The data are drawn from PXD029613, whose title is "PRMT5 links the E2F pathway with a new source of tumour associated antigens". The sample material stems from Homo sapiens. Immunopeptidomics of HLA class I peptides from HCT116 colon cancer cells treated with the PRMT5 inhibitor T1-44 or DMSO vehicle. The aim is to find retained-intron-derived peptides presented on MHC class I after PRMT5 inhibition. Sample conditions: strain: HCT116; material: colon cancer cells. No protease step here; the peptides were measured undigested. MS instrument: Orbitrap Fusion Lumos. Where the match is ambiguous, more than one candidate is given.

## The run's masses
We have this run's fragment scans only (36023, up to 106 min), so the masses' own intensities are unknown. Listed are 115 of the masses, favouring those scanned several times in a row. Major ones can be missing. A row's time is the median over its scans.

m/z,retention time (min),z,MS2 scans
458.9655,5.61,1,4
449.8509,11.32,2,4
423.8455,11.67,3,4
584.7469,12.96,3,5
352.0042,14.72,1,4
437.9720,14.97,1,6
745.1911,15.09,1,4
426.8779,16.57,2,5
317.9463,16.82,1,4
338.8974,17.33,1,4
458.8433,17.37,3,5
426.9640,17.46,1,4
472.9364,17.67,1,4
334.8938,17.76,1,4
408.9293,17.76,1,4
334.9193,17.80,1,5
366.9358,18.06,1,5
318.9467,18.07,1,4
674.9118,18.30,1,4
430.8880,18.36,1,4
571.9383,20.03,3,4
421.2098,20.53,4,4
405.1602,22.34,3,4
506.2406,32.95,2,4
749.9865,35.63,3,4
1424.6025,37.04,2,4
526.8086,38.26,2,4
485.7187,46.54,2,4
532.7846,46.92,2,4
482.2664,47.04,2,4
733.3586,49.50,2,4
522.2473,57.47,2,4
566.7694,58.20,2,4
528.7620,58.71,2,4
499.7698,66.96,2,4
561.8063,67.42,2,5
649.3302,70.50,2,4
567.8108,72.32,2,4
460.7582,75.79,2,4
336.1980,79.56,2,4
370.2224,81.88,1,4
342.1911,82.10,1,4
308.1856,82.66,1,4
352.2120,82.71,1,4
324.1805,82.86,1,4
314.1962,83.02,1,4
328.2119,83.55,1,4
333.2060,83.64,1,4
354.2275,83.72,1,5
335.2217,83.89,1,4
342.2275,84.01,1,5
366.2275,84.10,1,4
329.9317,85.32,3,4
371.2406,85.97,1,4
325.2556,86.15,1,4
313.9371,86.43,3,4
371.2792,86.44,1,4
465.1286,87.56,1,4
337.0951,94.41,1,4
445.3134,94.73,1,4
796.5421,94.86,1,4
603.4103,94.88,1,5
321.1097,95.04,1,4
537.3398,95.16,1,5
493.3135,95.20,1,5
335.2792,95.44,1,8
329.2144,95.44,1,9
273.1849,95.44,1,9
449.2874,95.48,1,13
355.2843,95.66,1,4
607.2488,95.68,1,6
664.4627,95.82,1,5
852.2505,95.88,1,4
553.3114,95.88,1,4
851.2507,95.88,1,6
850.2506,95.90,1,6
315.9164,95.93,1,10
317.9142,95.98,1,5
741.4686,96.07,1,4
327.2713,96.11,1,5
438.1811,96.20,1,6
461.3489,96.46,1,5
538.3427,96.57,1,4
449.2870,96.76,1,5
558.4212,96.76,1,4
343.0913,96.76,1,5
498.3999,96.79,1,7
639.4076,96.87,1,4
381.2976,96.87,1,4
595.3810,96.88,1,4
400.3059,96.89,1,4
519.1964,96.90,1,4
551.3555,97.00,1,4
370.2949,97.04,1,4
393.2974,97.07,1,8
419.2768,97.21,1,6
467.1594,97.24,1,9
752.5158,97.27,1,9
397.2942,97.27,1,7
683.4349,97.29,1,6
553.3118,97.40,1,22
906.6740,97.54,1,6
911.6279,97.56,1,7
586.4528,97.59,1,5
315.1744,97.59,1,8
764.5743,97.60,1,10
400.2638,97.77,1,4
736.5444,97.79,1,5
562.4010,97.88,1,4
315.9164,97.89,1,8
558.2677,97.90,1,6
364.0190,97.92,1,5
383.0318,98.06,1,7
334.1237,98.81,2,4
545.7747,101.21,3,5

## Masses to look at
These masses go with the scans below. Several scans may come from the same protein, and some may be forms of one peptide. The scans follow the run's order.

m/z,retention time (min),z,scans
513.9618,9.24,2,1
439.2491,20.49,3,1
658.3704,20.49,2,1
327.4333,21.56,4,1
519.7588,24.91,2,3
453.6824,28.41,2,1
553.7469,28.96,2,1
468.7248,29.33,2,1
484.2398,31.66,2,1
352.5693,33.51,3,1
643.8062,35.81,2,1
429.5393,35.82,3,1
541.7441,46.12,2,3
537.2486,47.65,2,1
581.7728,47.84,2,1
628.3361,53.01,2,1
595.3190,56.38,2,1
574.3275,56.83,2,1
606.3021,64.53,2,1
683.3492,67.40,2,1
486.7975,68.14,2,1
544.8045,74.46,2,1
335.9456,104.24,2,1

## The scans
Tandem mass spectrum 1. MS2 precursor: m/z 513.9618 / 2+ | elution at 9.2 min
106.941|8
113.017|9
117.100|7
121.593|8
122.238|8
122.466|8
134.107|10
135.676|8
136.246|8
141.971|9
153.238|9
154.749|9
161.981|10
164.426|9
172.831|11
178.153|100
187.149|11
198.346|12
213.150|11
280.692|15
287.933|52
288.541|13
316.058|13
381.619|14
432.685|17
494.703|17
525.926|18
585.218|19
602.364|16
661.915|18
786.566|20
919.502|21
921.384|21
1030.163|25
Ions assigned: no assignments
Candidate: unidentified

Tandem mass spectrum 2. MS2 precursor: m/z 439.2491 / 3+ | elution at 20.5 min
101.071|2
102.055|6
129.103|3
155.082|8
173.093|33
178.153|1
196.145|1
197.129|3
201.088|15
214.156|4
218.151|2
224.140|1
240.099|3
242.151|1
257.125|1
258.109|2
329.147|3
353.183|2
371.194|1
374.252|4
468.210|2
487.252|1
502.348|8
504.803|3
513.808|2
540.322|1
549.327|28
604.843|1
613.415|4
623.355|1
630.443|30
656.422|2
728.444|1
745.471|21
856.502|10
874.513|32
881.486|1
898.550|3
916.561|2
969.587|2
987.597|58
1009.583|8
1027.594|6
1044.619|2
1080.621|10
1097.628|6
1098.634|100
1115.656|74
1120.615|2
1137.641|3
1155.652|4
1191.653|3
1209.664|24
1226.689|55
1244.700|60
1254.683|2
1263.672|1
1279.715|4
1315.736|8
Ions assigned:
ion	m/z
y2 +KA	218.151
y3 +R	374.252
y4 +K	502.348
y5 +K	630.443
y6 +D	745.471
y7 +E	874.513
y8 +L	987.597
y9 +Q	1115.656
y10 +E	1244.700
b2 +AE	201.088
b3 +Q	329.147
b10	1226.689
y5-NH3	613.415
y6-NH3	728.444
y7-H2O	856.502
y8-H2O	969.587
y9-NH3	1098.634
y9-H2O^2	549.327
b10-NH3	1209.664
b10-H2O^2	604.843
a2	173.093
parent	1315.736
int. QL-CO	214.156
int. EQ-H2O	240.099
int. QL	242.151
int. EQ	258.109
int. EQL-H2O	353.183
int. EQL	371.194
immonium Q	101.071
immonium E	102.055
Candidate: AEQLEDKKRKA (prob. 99%)
Source protein: Phosphoacetylglucosamine mutase (PGM3, O95394)

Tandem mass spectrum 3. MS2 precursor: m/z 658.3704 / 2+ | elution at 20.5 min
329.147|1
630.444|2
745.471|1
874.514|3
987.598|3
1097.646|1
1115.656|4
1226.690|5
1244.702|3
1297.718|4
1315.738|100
Same neutral mass as scan 2, at another charge and at about the same time. Shared peaks include that scan's b3, b10, y5, y6, y7, y8, y9 and y10.
Ions assigned:
ion	m/z
y5	630.444
y6 +D	745.471
y7 +E	874.514
y8 +L	987.598
y9 +Q	1115.656
y10 +E	1244.702
b3 +AEQ	329.147
b10	1226.690
y9-H2O	1097.646
parent	1315.738
Candidate: AEQLEDKKRKA (prob. 99%)
Source protein: Phosphoacetylglucosamine mutase (PGM3, O95394)

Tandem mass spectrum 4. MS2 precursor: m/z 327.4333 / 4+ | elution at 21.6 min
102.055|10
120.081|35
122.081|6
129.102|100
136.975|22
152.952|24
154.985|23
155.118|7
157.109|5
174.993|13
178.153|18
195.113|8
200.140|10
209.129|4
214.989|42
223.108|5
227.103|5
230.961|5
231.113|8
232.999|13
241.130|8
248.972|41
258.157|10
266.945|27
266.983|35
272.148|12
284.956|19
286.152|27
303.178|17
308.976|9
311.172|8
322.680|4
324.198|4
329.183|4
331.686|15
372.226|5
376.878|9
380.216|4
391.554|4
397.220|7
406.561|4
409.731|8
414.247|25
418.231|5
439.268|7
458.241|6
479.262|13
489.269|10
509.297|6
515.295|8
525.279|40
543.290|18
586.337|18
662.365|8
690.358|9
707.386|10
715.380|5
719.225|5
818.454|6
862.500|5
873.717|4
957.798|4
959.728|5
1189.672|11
Ions assigned:
ion	m/z
y4	418.231
y5 +A	489.269
b2 +RE	286.152
b3 +K	414.247
b4 +E	543.290
b4^2	272.148
b5 +F	690.358
b6 +K	818.454
b6^2	409.731
b8^2 +AK	509.297
b10^3 +EA	406.561
b3-NH3	397.220
b4-H2O	525.279
a2	258.157
a4	515.295
a5	662.365
int. AKE-H2O	311.172
int. AKE	329.183
immonium E	102.055
immonium F	120.081
Candidate: REKEFKAKEAA (prob. 99%)
Source protein: V-type proton ATPase subunit G 1 (ATP6V1G1, O75348)

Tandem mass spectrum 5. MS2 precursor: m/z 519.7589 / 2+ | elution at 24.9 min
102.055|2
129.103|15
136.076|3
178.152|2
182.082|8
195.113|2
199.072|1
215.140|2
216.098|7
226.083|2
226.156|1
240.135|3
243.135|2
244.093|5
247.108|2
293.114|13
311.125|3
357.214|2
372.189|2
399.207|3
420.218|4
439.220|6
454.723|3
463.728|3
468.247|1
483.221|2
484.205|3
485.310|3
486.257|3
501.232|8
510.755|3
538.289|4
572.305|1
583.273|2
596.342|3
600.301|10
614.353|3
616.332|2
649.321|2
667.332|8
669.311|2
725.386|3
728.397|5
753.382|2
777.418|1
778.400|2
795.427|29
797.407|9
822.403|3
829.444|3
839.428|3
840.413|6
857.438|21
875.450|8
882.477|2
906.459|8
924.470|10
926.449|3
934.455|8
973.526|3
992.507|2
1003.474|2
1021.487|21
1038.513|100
Ions assigned:
ion	m/z
y1 +Y	182.082
y2 +E	311.125
y3 +K	439.220
y4 +V	538.289
y5 +E	667.332
y6 +K	795.427
y7 +E	924.470
b2 +NE	244.093
b3 +K	372.189
b4 +E	501.232
b5 +V	600.301
b6 +K	728.397
b7 +E	857.438
y2-H2O	293.114
y5-H2O	649.321
y6-H2O	777.418
y6-NH3	778.400
y7-H2O	906.459
b2-H2O	226.083
b4-H2O	483.221
b4-NH3	484.205
b5-NH3	583.273
b7-H2O	839.428
b7-NH3	840.413
b7-H2O^2	420.218
a2	216.098
a5	572.305
a7	829.444
parent-H2O^2	510.755
parent	1038.513
int. KEV	357.214
int. KEVK	485.310
int. EKEV	486.257
immonium E	102.055
immonium Y	136.076
Candidate: NEKEVKEY (prob. 99%)
Source protein: Catenin alpha-1 (CTNNA1, P35221) (or a close relative)

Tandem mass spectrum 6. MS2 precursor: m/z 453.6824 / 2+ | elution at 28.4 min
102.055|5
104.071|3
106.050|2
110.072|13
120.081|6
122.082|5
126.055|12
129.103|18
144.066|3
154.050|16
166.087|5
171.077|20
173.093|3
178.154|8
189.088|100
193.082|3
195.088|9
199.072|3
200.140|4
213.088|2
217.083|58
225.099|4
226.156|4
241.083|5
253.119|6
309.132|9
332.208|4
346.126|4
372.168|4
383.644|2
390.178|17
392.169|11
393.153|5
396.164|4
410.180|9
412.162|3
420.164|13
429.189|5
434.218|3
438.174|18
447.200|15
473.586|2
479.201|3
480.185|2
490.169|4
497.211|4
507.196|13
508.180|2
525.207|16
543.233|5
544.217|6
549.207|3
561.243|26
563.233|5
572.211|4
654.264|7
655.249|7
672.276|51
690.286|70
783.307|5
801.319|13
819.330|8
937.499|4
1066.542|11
Ions assigned:
ion	m/z
y1 +F	166.087
y2 +S	253.119
y3 +H	390.178
y4 +G	447.200
y5 +N	561.243
y6 +E	690.286
y7 +E	819.330
b2 +SE	217.083
b3 +E	346.126
y3-H2O	372.168
y4-H2O	429.189
y5-H2O	543.233
y5-NH3	544.217
y6-H2O	672.276
y7-H2O	801.319
b2-H2O	199.072
a2	189.088
int. GH	195.088
int. HS	225.099
int. NGH	309.132
int. NGHS	396.164
int. ENGH	438.174
immonium E	102.055
immonium H	110.072
immonium F	120.081
Candidate: SEENGHSF (prob. 99%)
Source protein: HBS1-like protein (HBS1L, Q9Y450)

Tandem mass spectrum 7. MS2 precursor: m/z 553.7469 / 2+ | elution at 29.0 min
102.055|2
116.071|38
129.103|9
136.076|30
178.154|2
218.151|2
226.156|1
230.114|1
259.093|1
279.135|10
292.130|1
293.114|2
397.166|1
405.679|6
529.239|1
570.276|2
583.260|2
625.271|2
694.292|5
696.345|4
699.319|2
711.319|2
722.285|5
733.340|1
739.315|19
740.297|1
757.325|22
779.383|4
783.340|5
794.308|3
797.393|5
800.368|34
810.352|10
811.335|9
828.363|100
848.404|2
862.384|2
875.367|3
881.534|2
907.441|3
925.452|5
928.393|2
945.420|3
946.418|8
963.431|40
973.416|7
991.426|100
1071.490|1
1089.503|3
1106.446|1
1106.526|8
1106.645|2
Ions assigned:
ion	m/z
y1 +P	116.071
y2 +Y	279.135
y7	848.404
b2 +EE	259.093
b4 +NR	529.239
b6 +NN	757.325
b7 +A	828.363
b8 +Y	991.426
b5-H2O	625.271
b6-H2O	739.315
b6-NH3	740.297
b7-H2O	810.352
b7-NH3	811.335
b7-H2O^2	405.679
b8-H2O	973.416
a1	102.055
a7	800.368
a8	963.431
immonium Y	136.076
Candidate: EENRNNAYP (prob. 99%)
Source protein: NHL repeat-containing protein 2 (NHLRC2, Q8NBF2)

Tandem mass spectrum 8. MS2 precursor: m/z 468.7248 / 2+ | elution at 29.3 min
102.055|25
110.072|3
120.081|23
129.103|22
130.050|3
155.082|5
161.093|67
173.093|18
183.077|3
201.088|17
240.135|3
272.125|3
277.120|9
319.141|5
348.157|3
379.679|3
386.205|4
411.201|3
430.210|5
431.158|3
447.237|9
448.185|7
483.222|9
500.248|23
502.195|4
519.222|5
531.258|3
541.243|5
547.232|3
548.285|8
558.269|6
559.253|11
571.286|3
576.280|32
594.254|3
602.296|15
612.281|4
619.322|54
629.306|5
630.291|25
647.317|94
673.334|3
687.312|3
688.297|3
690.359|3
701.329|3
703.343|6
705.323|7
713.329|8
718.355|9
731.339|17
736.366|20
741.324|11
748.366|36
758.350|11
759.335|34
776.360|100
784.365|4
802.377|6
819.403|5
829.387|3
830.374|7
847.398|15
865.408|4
Ions assigned:
ion	m/z
y2 +AA	161.093
y7	736.366
y8 +E	865.408
b2 +AE	201.088
b4 +KG	386.205
b5 +N	500.248
b6 +F	647.317
b7 +E	776.360
b8 +A	847.398
y3-H2O	272.125
y7-H2O	718.355
b2-H2O	183.077
b5-NH3	483.222
b6-H2O	629.306
b6-NH3	630.291
b7-H2O	758.350
b7-NH3	759.335
b7-H2O^2	379.679
b8-H2O	829.387
b8-NH3	830.374
a2	173.093
a6	619.322
a7	748.366
a8	819.403
int. FE	277.120
int. GNF	319.141
int. FEA	348.157
int. KGNF	447.237
int. GNFE	448.185
immonium E	102.055
immonium F	120.081
Candidate: AEKGNFEAA (prob. 99%)
Source protein: Cyclin-F (CCNF, P41002)

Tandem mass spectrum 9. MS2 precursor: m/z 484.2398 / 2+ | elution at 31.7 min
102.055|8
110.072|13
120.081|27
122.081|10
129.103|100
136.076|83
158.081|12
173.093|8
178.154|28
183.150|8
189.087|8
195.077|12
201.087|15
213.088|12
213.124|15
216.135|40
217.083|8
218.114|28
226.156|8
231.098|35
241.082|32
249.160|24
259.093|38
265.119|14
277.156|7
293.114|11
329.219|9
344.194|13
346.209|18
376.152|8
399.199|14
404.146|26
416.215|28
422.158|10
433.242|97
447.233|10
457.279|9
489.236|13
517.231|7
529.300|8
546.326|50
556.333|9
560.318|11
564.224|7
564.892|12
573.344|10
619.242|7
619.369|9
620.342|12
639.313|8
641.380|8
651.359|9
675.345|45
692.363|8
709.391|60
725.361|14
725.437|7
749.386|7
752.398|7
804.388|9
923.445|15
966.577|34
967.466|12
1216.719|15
Ions assigned:
ion	m/z
y2 +QA	218.114
y3 +K	346.209
y4 +S	433.242
y5 +I	546.326
y6 +Y	709.391
b2 +EE	259.093
b3 +Y	422.158
y2-NH3	201.087
y4-NH3	416.215
y5-NH3	529.300
y6-NH3	692.363
b2-H2O	241.082
b3-H2O	404.146
b4-H2O	517.231
a1	102.055
a2	231.098
int. SK	216.135
int. YI-CO	249.160
int. EY-CO	265.119
int. YI	277.156
int. EY	293.114
int. ISK	329.219
int. SKQ	344.194
int. ISKQ	457.279
immonium Y	136.076
Candidate: EEYISKQA (prob. 99%)
Source protein: U4/U6 small nuclear ribonucleoprotein Prp31 (PRPF31, Q8WWY3)

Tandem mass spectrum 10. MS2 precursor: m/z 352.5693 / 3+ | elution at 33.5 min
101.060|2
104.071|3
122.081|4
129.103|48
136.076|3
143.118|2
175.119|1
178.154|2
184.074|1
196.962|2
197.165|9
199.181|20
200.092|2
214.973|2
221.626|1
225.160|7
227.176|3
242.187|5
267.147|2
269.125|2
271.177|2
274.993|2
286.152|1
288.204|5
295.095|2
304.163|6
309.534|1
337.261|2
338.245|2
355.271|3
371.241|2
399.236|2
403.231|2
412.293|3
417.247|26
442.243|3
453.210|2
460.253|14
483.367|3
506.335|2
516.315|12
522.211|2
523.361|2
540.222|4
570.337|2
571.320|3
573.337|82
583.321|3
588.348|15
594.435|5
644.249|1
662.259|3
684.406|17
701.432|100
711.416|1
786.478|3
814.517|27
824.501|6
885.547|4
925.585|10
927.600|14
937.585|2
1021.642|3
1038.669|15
Ions assigned:
ion	m/z
y2 +RL	288.204
y3 +E	417.247
y4 +V	516.315
y5 +G	573.337
y6 +K	701.432
y7 +I	814.517
y8 +L	927.600
b2 +KL	242.187
b3 +I	355.271
b4 +K	483.367
y2-NH3	271.177
y3-H2O	399.236
y6-NH3	684.406
b2-NH3	225.160
b3-H2O	337.261
b3-NH3	338.245
b5-NH3	523.361
int. LI-CO	199.181
int. LI	227.176
int. ER	286.152
int. LIKG	412.293
int. GVER	442.243
Candidate: KLIKGVERL (prob. 99%)
Source protein: Poly [ADP-ribose] polymerase tankyrase-2 (TNKS2, Q9H2K2) (or a close relative)

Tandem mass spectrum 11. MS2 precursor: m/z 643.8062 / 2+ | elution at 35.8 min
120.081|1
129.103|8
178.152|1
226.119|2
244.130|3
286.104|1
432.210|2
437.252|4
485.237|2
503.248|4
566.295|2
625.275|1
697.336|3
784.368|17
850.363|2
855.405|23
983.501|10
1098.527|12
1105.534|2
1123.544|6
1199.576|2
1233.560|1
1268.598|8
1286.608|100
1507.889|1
Ions assigned:
ion	m/z
y3 +VRY	437.252
y4 +E	566.295
y5 +M	697.336
y6 +S	784.368
y7 +A	855.405
y8 +K	983.501
y9 +D	1098.527
y10 +T	1199.576
b4	432.210
b5 +A	503.248
b8 +SME	850.363
b10 +VR	1105.534
b3-H2O	286.104
b5-H2O	485.237
parent	1286.608
Candidate: STDKASMEVRY (prob. 99%)
Source protein: Holliday junction recognition protein (HJURP, Q8NCD3)

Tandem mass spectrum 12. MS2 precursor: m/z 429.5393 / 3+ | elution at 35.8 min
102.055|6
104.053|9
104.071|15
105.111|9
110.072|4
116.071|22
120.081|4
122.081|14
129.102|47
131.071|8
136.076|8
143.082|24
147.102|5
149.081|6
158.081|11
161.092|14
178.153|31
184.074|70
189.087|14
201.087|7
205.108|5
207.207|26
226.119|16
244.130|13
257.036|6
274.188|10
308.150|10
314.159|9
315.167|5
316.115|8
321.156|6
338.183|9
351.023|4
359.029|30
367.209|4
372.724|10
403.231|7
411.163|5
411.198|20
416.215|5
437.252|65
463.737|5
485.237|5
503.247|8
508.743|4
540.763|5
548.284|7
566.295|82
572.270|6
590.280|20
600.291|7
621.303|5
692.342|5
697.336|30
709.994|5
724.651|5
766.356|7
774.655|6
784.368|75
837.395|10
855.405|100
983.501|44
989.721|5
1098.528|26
The same neutral mass as scan 11, in a different charge state and at about the same time. Shared peaks include that scan's b5, y3, y4, y5, y6, y7, y8 and y9.
Ions assigned:
ion	m/z
y2 +RY	338.183
y3 +V	437.252
y4 +E	566.295
y5 +M	697.336
y6 +S	784.368
y7 +A	855.405
y8 +K	983.501
y9 +D	1098.528
y10^2 +T	600.291
b2 +ST	189.087
b5 +DKA	503.247
b6 +S	590.280
y2-NH3	321.156
y4-H2O	548.284
y6-H2O	766.356
y7-H2O	837.395
y9-H2O^2	540.763
b5-H2O	485.237
b6-H2O	572.270
a2	161.092
int. DK	244.130
int. DKA	315.167
int. TDKA	416.215
immonium E	102.055
immonium M	104.053
immonium Y	136.076
Candidate: STDKASMEVRY (prob. 99%)
Source protein: Holliday junction recognition protein (HJURP, Q8NCD3)

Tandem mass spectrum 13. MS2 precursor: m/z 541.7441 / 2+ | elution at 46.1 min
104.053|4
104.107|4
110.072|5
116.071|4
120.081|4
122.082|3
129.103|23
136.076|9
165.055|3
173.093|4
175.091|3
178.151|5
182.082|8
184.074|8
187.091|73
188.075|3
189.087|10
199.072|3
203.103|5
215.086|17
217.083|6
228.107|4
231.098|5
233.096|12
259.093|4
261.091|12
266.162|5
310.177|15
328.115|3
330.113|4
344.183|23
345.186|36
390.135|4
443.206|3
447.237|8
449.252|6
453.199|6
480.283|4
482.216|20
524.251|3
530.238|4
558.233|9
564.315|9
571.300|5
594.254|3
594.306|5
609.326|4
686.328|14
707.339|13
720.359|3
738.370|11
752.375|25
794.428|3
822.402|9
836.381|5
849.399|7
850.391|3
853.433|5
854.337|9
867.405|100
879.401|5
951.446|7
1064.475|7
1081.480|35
Ions assigned:
ion	m/z
y1 +P	116.071
y5	564.315
y7 +EE	822.402
y8 +E	951.446
b2 +ME	261.091
b3 +E	390.135
b7	854.337
y4-H2O	449.252
a2	233.096
immonium M	104.053
immonium H	110.072
Candidate: MEEEPTHLP (prob. 90%)
Source protein: ATP-binding cassette sub-family A member 2 (ABCA2, Q9BZC7)

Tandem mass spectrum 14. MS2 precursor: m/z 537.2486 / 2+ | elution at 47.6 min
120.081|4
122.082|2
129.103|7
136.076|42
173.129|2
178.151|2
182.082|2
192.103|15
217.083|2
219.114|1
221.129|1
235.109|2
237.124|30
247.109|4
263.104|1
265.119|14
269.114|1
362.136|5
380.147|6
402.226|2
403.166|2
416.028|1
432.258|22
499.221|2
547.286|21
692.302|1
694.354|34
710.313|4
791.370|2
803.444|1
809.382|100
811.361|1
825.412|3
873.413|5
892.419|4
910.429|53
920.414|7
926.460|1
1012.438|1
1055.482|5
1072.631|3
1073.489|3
Ions assigned:
ion	m/z
y4	432.258
y5 +D	547.286
y6 +F	694.354
y7 +D	809.382
y8 +T	910.429
b2 +YT	265.119
b3 +D	380.147
y7-H2O	791.370
y8-H2O	892.419
b2-H2O	247.109
b3-H2O	362.136
a2	237.124
parent	1073.489
int. TD	217.083
int. DF-CO	235.109
int. DF	263.104
immonium F	120.081
immonium Y	136.076
Candidate: YTDFDGTRV (prob. 99%)
Source protein: Serine/threonine-protein kinase pim-3 (PIM3, Q86V86) (or a close relative)

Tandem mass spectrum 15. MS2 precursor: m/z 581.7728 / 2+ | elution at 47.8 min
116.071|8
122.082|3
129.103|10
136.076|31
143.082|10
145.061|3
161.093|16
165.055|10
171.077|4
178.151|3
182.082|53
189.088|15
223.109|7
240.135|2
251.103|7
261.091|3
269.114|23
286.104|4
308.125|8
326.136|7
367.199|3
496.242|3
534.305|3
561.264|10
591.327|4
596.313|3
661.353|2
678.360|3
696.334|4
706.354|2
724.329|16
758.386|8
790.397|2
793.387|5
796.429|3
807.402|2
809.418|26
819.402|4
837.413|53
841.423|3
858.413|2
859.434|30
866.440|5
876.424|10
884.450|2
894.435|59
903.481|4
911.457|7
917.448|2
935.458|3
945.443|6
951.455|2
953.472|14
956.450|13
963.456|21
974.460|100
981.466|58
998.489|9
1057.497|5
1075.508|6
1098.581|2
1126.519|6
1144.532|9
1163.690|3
Ions assigned:
ion	m/z
y1 +Y	182.082
y2 +S	269.114
y3 +G	326.136
y6 +RYL	758.386
y7 +T	859.434
y8 +D	974.460
y9 +T	1075.508
b2 +ST	189.088
b5 +DTR	561.264
b6 +Y	724.329
b7 +L	837.413
b8 +G	894.435
b9 +S	981.466
y2-H2O	251.103
y3-H2O	308.125
y7-H2O	841.423
y8-H2O	956.450
y9-H2O	1057.497
b2-H2O	171.077
b3-H2O	286.104
b7-H2O	819.402
b8-H2O	876.424
b9-H2O	963.456
a2	161.093
a6	696.334
a7	809.418
a8	866.440
a9	953.472
int. GS	145.061
int. TRYL	534.305
immonium Y	136.076
Candidate: STDTRYLGSY (prob. 99%)
Source protein: Immunoglobulin superfamily member 8 (IGSF8, Q969P0)

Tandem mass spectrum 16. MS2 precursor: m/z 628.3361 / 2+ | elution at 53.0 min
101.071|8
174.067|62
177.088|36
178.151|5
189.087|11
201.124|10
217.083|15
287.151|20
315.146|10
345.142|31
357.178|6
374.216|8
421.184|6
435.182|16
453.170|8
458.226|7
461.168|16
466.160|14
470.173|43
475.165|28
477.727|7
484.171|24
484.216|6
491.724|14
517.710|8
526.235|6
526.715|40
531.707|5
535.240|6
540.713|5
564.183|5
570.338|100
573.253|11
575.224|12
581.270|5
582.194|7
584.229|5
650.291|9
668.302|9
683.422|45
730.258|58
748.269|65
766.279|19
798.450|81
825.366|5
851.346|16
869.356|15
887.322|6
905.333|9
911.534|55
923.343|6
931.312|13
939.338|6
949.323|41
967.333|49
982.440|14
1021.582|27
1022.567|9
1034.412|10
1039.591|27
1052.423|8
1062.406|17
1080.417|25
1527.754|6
Ions assigned:
ion	m/z
y3 +RQA	374.216
y5 +PV	570.338
y6 +L	683.422
y7 +D	798.450
y8 +L	911.534
y9 +Q	1039.591
b2 +SE	217.083
b3 +Q	345.142
b4 +L	458.226
b5 +D	573.253
y9-H2O	1021.582
y9-NH3	1022.567
a2	189.087
int. QLD	357.178
immonium Q	101.071
Candidate: SEQLDLPVRQA (prob. 99%)
Source protein: Importin-7 (IPO7, O95373)

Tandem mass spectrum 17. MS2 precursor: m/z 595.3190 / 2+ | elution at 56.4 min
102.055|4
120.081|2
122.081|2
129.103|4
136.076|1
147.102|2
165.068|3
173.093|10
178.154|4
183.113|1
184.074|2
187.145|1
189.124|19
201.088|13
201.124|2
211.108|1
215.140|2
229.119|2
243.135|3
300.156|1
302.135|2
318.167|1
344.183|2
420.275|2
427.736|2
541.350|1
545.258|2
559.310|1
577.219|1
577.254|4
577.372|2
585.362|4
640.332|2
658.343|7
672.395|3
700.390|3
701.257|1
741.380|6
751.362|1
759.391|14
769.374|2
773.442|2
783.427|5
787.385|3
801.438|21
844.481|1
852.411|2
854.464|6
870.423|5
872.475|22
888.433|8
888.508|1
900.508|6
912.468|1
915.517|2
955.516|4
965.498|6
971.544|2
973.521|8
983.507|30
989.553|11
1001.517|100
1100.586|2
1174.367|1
Ions assigned:
ion	m/z
y2 +VA	189.124
y3 +E	318.167
y8	888.508
y9 +T	989.553
b2 +AE	201.088
b3 +T	302.135
b5 +DK	545.258
b6 +I	658.343
b7 +T	759.391
b8 +L	872.475
b9 +E	1001.517
b10 +V	1100.586
y3-H2O	300.156
y9-H2O	971.544
b6-H2O	640.332
b7-H2O	741.380
b8-H2O	854.464
b8-H2O^2	427.736
b9-H2O	983.507
a2	173.093
a8	844.481
a9	973.521
int. IT-CO	187.145
int. EV-CO	201.124
int. EV-H2O	211.108
int. IT	215.140
int. EV	229.119
int. LE	243.135
int. TLE	344.183
immonium E	102.055
Candidate: AETDKITLEVA (prob. 99%)
Source protein: V-type proton ATPase catalytic subunit A (ATP6V1A, P38606)

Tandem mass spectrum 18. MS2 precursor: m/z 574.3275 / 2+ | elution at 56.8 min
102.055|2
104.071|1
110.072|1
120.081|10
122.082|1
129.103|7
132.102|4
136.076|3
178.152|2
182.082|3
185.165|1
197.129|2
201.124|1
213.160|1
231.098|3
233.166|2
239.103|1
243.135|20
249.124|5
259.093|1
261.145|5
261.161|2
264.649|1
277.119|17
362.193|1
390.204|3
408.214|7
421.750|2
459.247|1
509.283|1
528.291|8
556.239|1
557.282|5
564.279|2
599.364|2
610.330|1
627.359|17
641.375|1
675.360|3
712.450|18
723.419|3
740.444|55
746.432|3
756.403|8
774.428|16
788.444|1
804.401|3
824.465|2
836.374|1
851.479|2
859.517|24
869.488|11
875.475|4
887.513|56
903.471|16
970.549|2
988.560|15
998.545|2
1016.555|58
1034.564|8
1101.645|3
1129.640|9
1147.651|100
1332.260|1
Ions assigned:
ion	m/z
y1 +L	132.102
y2 +E	261.145
y3 +F	408.214
b4	528.291
b4^2	264.649
b5 +V	627.359
b6 +I	740.444
b7 +F	887.513
b8 +E	1016.555
y2-H2O	243.135
y3-H2O	390.204
b5-NH3	610.330
b6-NH3	723.419
b8-H2O	998.545
a5	599.364
a6	712.450
a7	859.517
a8	988.560
parent	1147.651
int. VI-CO	185.165
int. VI	213.160
int. IF-CO	233.166
int. FE-CO	249.124
int. IF	261.161
int. FE	277.119
immonium E	102.055
immonium F	120.081
Candidate: KRQDVIFEL (prob. 99%)
Source protein: Rho guanine nucleotide exchange factor 28 (ARHGEF28, Q8N1W1)

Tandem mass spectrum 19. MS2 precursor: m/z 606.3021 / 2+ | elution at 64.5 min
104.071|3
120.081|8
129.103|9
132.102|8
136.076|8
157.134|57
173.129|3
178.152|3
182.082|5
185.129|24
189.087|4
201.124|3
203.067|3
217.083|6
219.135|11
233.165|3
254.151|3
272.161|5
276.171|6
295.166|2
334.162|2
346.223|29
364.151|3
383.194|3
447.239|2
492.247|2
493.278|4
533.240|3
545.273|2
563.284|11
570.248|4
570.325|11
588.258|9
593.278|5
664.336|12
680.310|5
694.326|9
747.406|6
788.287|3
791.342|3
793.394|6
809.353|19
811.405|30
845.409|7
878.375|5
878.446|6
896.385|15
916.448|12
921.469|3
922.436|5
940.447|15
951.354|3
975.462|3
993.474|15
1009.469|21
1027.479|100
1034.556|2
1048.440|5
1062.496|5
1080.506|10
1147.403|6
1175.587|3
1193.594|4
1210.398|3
Ions assigned:
ion	m/z
y1 +I	132.102
y2 +S	219.135
y3 +D	334.162
y6 +KAM	664.336
y7 +F	811.405
y8 +E	940.447
y9 +S	1027.479
b2 +AL	185.129
b3 +S	272.161
b7	747.406
b8 +M	878.446
b9 +D	993.474
b10 +S	1080.506
y2-H2O	201.124
y7-H2O	793.394
y8-H2O	922.436
y9-H2O	1009.469
b3-H2O	254.151
b4-H2O	383.194
b9-H2O	975.462
b10-H2O	1062.496
a2	157.134
int. SE-CO	189.087
int. DS	203.067
int. SE	217.083
int. FK	276.171
int. SEF	364.151
int. SEFK	492.247
immonium F	120.081
Candidate: ALSEFKAMDSI (prob. 99%)
Source protein: Catenin alpha-1 (CTNNA1, P35221)

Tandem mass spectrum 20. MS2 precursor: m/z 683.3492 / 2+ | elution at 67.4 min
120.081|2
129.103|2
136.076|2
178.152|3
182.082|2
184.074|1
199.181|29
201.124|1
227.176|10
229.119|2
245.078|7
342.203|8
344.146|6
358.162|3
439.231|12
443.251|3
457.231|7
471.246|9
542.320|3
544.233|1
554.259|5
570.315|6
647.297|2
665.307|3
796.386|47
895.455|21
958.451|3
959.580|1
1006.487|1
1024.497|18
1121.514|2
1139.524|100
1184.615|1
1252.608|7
Ions assigned:
ion	m/z
y1 +Y	182.082
y3 +TR	439.231
y4 +D	554.259
y6 +IE	796.386
y7 +V	895.455
y8 +E	1024.497
y9 +D	1139.524
y10 +I	1252.608
b2 +LI	227.176
b3 +D	342.203
b4 +E	471.246
b5 +V	570.315
b10	1184.615
y8-H2O	1006.487
y9-H2O	1121.514
a2	199.181
a4	443.251
a5	542.320
int. ID-CO	201.124
int. ID	229.119
int. DE	245.078
int. DEV	344.146
int. IDE	358.162
int. IDEV	457.231
immonium Y	136.076
Candidate: LIDEVIEDTRY (prob. 99%)
Source protein: Myoferlin (MYOF, Q9NZM1)

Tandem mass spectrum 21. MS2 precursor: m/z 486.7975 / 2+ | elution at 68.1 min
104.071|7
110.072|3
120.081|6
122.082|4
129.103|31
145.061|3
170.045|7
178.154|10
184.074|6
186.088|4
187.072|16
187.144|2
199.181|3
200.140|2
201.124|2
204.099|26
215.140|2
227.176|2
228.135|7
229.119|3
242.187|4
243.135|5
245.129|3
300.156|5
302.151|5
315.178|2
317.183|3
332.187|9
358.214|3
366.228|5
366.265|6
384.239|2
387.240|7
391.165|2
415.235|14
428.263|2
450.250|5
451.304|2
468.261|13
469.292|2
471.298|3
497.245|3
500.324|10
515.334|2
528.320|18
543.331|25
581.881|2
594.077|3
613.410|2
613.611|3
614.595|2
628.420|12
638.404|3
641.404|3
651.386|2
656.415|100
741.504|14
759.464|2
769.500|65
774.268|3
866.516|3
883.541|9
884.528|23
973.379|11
Ions assigned:
ion	m/z
y2 +NA	204.099
y3 +L	317.183
b2 +KL	242.187
b5 +GPF	543.331
b6 +L	656.415
b7 +L	769.500
b8 +N	883.541
y2-H2O	186.088
y2-NH3	187.072
y3-NH3	300.156
b6-H2O	638.404
b8-NH3	866.516
a5	515.334
a6	628.420
a7	741.504
int. LL-CO	199.181
int. LN-CO	200.140
int. LL	227.176
int. LN	228.135
int. PF	245.129
int. GPF	302.151
int. PFL	358.214
int. LGPF	415.235
int. PFLL	471.298
immonium F	120.081
Candidate: KLGPFLLNA (prob. 99%)
Source protein: TRPM8 channel-associated factor 1 (TCAF1, Q9Y4C2)

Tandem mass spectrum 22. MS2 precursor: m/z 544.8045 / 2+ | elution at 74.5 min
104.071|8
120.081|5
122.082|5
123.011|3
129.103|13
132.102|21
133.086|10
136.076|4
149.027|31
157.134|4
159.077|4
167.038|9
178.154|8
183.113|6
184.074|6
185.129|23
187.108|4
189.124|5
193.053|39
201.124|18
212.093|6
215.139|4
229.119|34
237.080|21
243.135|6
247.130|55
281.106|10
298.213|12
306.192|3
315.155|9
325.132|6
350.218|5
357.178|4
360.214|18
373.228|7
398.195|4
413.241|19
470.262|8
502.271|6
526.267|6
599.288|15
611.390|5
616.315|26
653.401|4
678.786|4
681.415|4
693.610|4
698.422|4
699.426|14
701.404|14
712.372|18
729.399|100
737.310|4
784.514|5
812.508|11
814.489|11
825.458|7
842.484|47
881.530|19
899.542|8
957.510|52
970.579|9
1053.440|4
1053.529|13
Ions assigned:
ion	m/z
y1 +L	132.102
y2 +D	247.130
y3 +I	360.214
b3 +KML	373.228
b4 +E	502.271
b5 +N	616.315
b6 +I	729.399
b7 +I	842.484
b8 +D	957.510
y2-H2O	229.119
b5-NH3	599.288
b6-NH3	712.372
b7-NH3	825.458
a6	701.404
a7	814.489
int. LE-CO	215.139
int. LE	243.135
int. LEN	357.178
int. LENI	470.262
Candidate: KMLENIIDL (prob. 99%)
Source protein: Phosphoacetylglucosamine mutase (PGM3, O95394)

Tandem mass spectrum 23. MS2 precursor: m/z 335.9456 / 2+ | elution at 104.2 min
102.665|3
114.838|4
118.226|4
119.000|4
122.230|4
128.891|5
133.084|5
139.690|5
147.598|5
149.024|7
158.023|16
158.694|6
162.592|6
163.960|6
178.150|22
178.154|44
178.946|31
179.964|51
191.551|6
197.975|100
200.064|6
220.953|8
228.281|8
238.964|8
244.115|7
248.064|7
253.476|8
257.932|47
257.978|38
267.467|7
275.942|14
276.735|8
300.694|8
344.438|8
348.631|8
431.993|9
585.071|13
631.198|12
Ions assigned: no assignments
Candidate: unassigned

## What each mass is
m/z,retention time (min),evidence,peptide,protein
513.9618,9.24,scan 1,unlabelled,-
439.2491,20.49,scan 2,AEQLEDKKRKA,PGM3
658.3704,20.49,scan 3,AEQLEDKKRKA,PGM3
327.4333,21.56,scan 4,REKEFKAKEAA,ATP6V1G1
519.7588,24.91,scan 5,NEKEVKEY,CTNNA1 (or a close relative)
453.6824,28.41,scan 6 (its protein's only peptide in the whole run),SEENGHSF,HBS1L (rests on one peptide)
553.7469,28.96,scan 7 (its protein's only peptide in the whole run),EENRNNAYP,NHLRC2 (rests on one peptide)
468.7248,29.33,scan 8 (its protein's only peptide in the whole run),AEKGNFEAA,CCNF (rests on one peptide)
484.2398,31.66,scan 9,EEYISKQA,PRPF31
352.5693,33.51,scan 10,KLIKGVERL,TNKS2 (or a close relative)
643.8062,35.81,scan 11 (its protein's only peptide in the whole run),STDKASMEVRY,HJURP (rests on one peptide)
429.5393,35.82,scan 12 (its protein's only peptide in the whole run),STDKASMEVRY,HJURP (rests on one peptide)
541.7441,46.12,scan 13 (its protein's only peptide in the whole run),MEEEPTHLP,ABCA2 (rests on one peptide)
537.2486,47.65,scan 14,YTDFDGTRV,PIM3 (or a close relative)
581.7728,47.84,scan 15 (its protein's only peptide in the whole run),STDTRYLGSY,IGSF8 (rests on one peptide)
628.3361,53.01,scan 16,SEQLDLPVRQA,IPO7
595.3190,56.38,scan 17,AETDKITLEVA,ATP6V1A
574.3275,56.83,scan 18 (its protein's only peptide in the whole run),KRQDVIFEL,ARHGEF28 (rests on one peptide)
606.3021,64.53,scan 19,ALSEFKAMDSI,CTNNA1
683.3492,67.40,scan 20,LIDEVIEDTRY,MYOF
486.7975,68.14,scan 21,KLGPFLLNA,TCAF1
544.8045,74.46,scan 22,KMLENIIDL,PGM3
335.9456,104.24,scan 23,unlabelled,-

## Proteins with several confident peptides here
- Scans 2, 3 and 22: 2 peptides of Phosphoacetylglucosamine mutase (PGM3, O95394). These scans cover residues 391-401 and 403-411 of its 542 residues.
- Scans 5 and 19: 2 peptides of Catenin alpha-1 (CTNNA1, P35221). These scans cover residues 412-419 and 896-906 of its 906 residues. 1 of the peptides could also come from a close relative.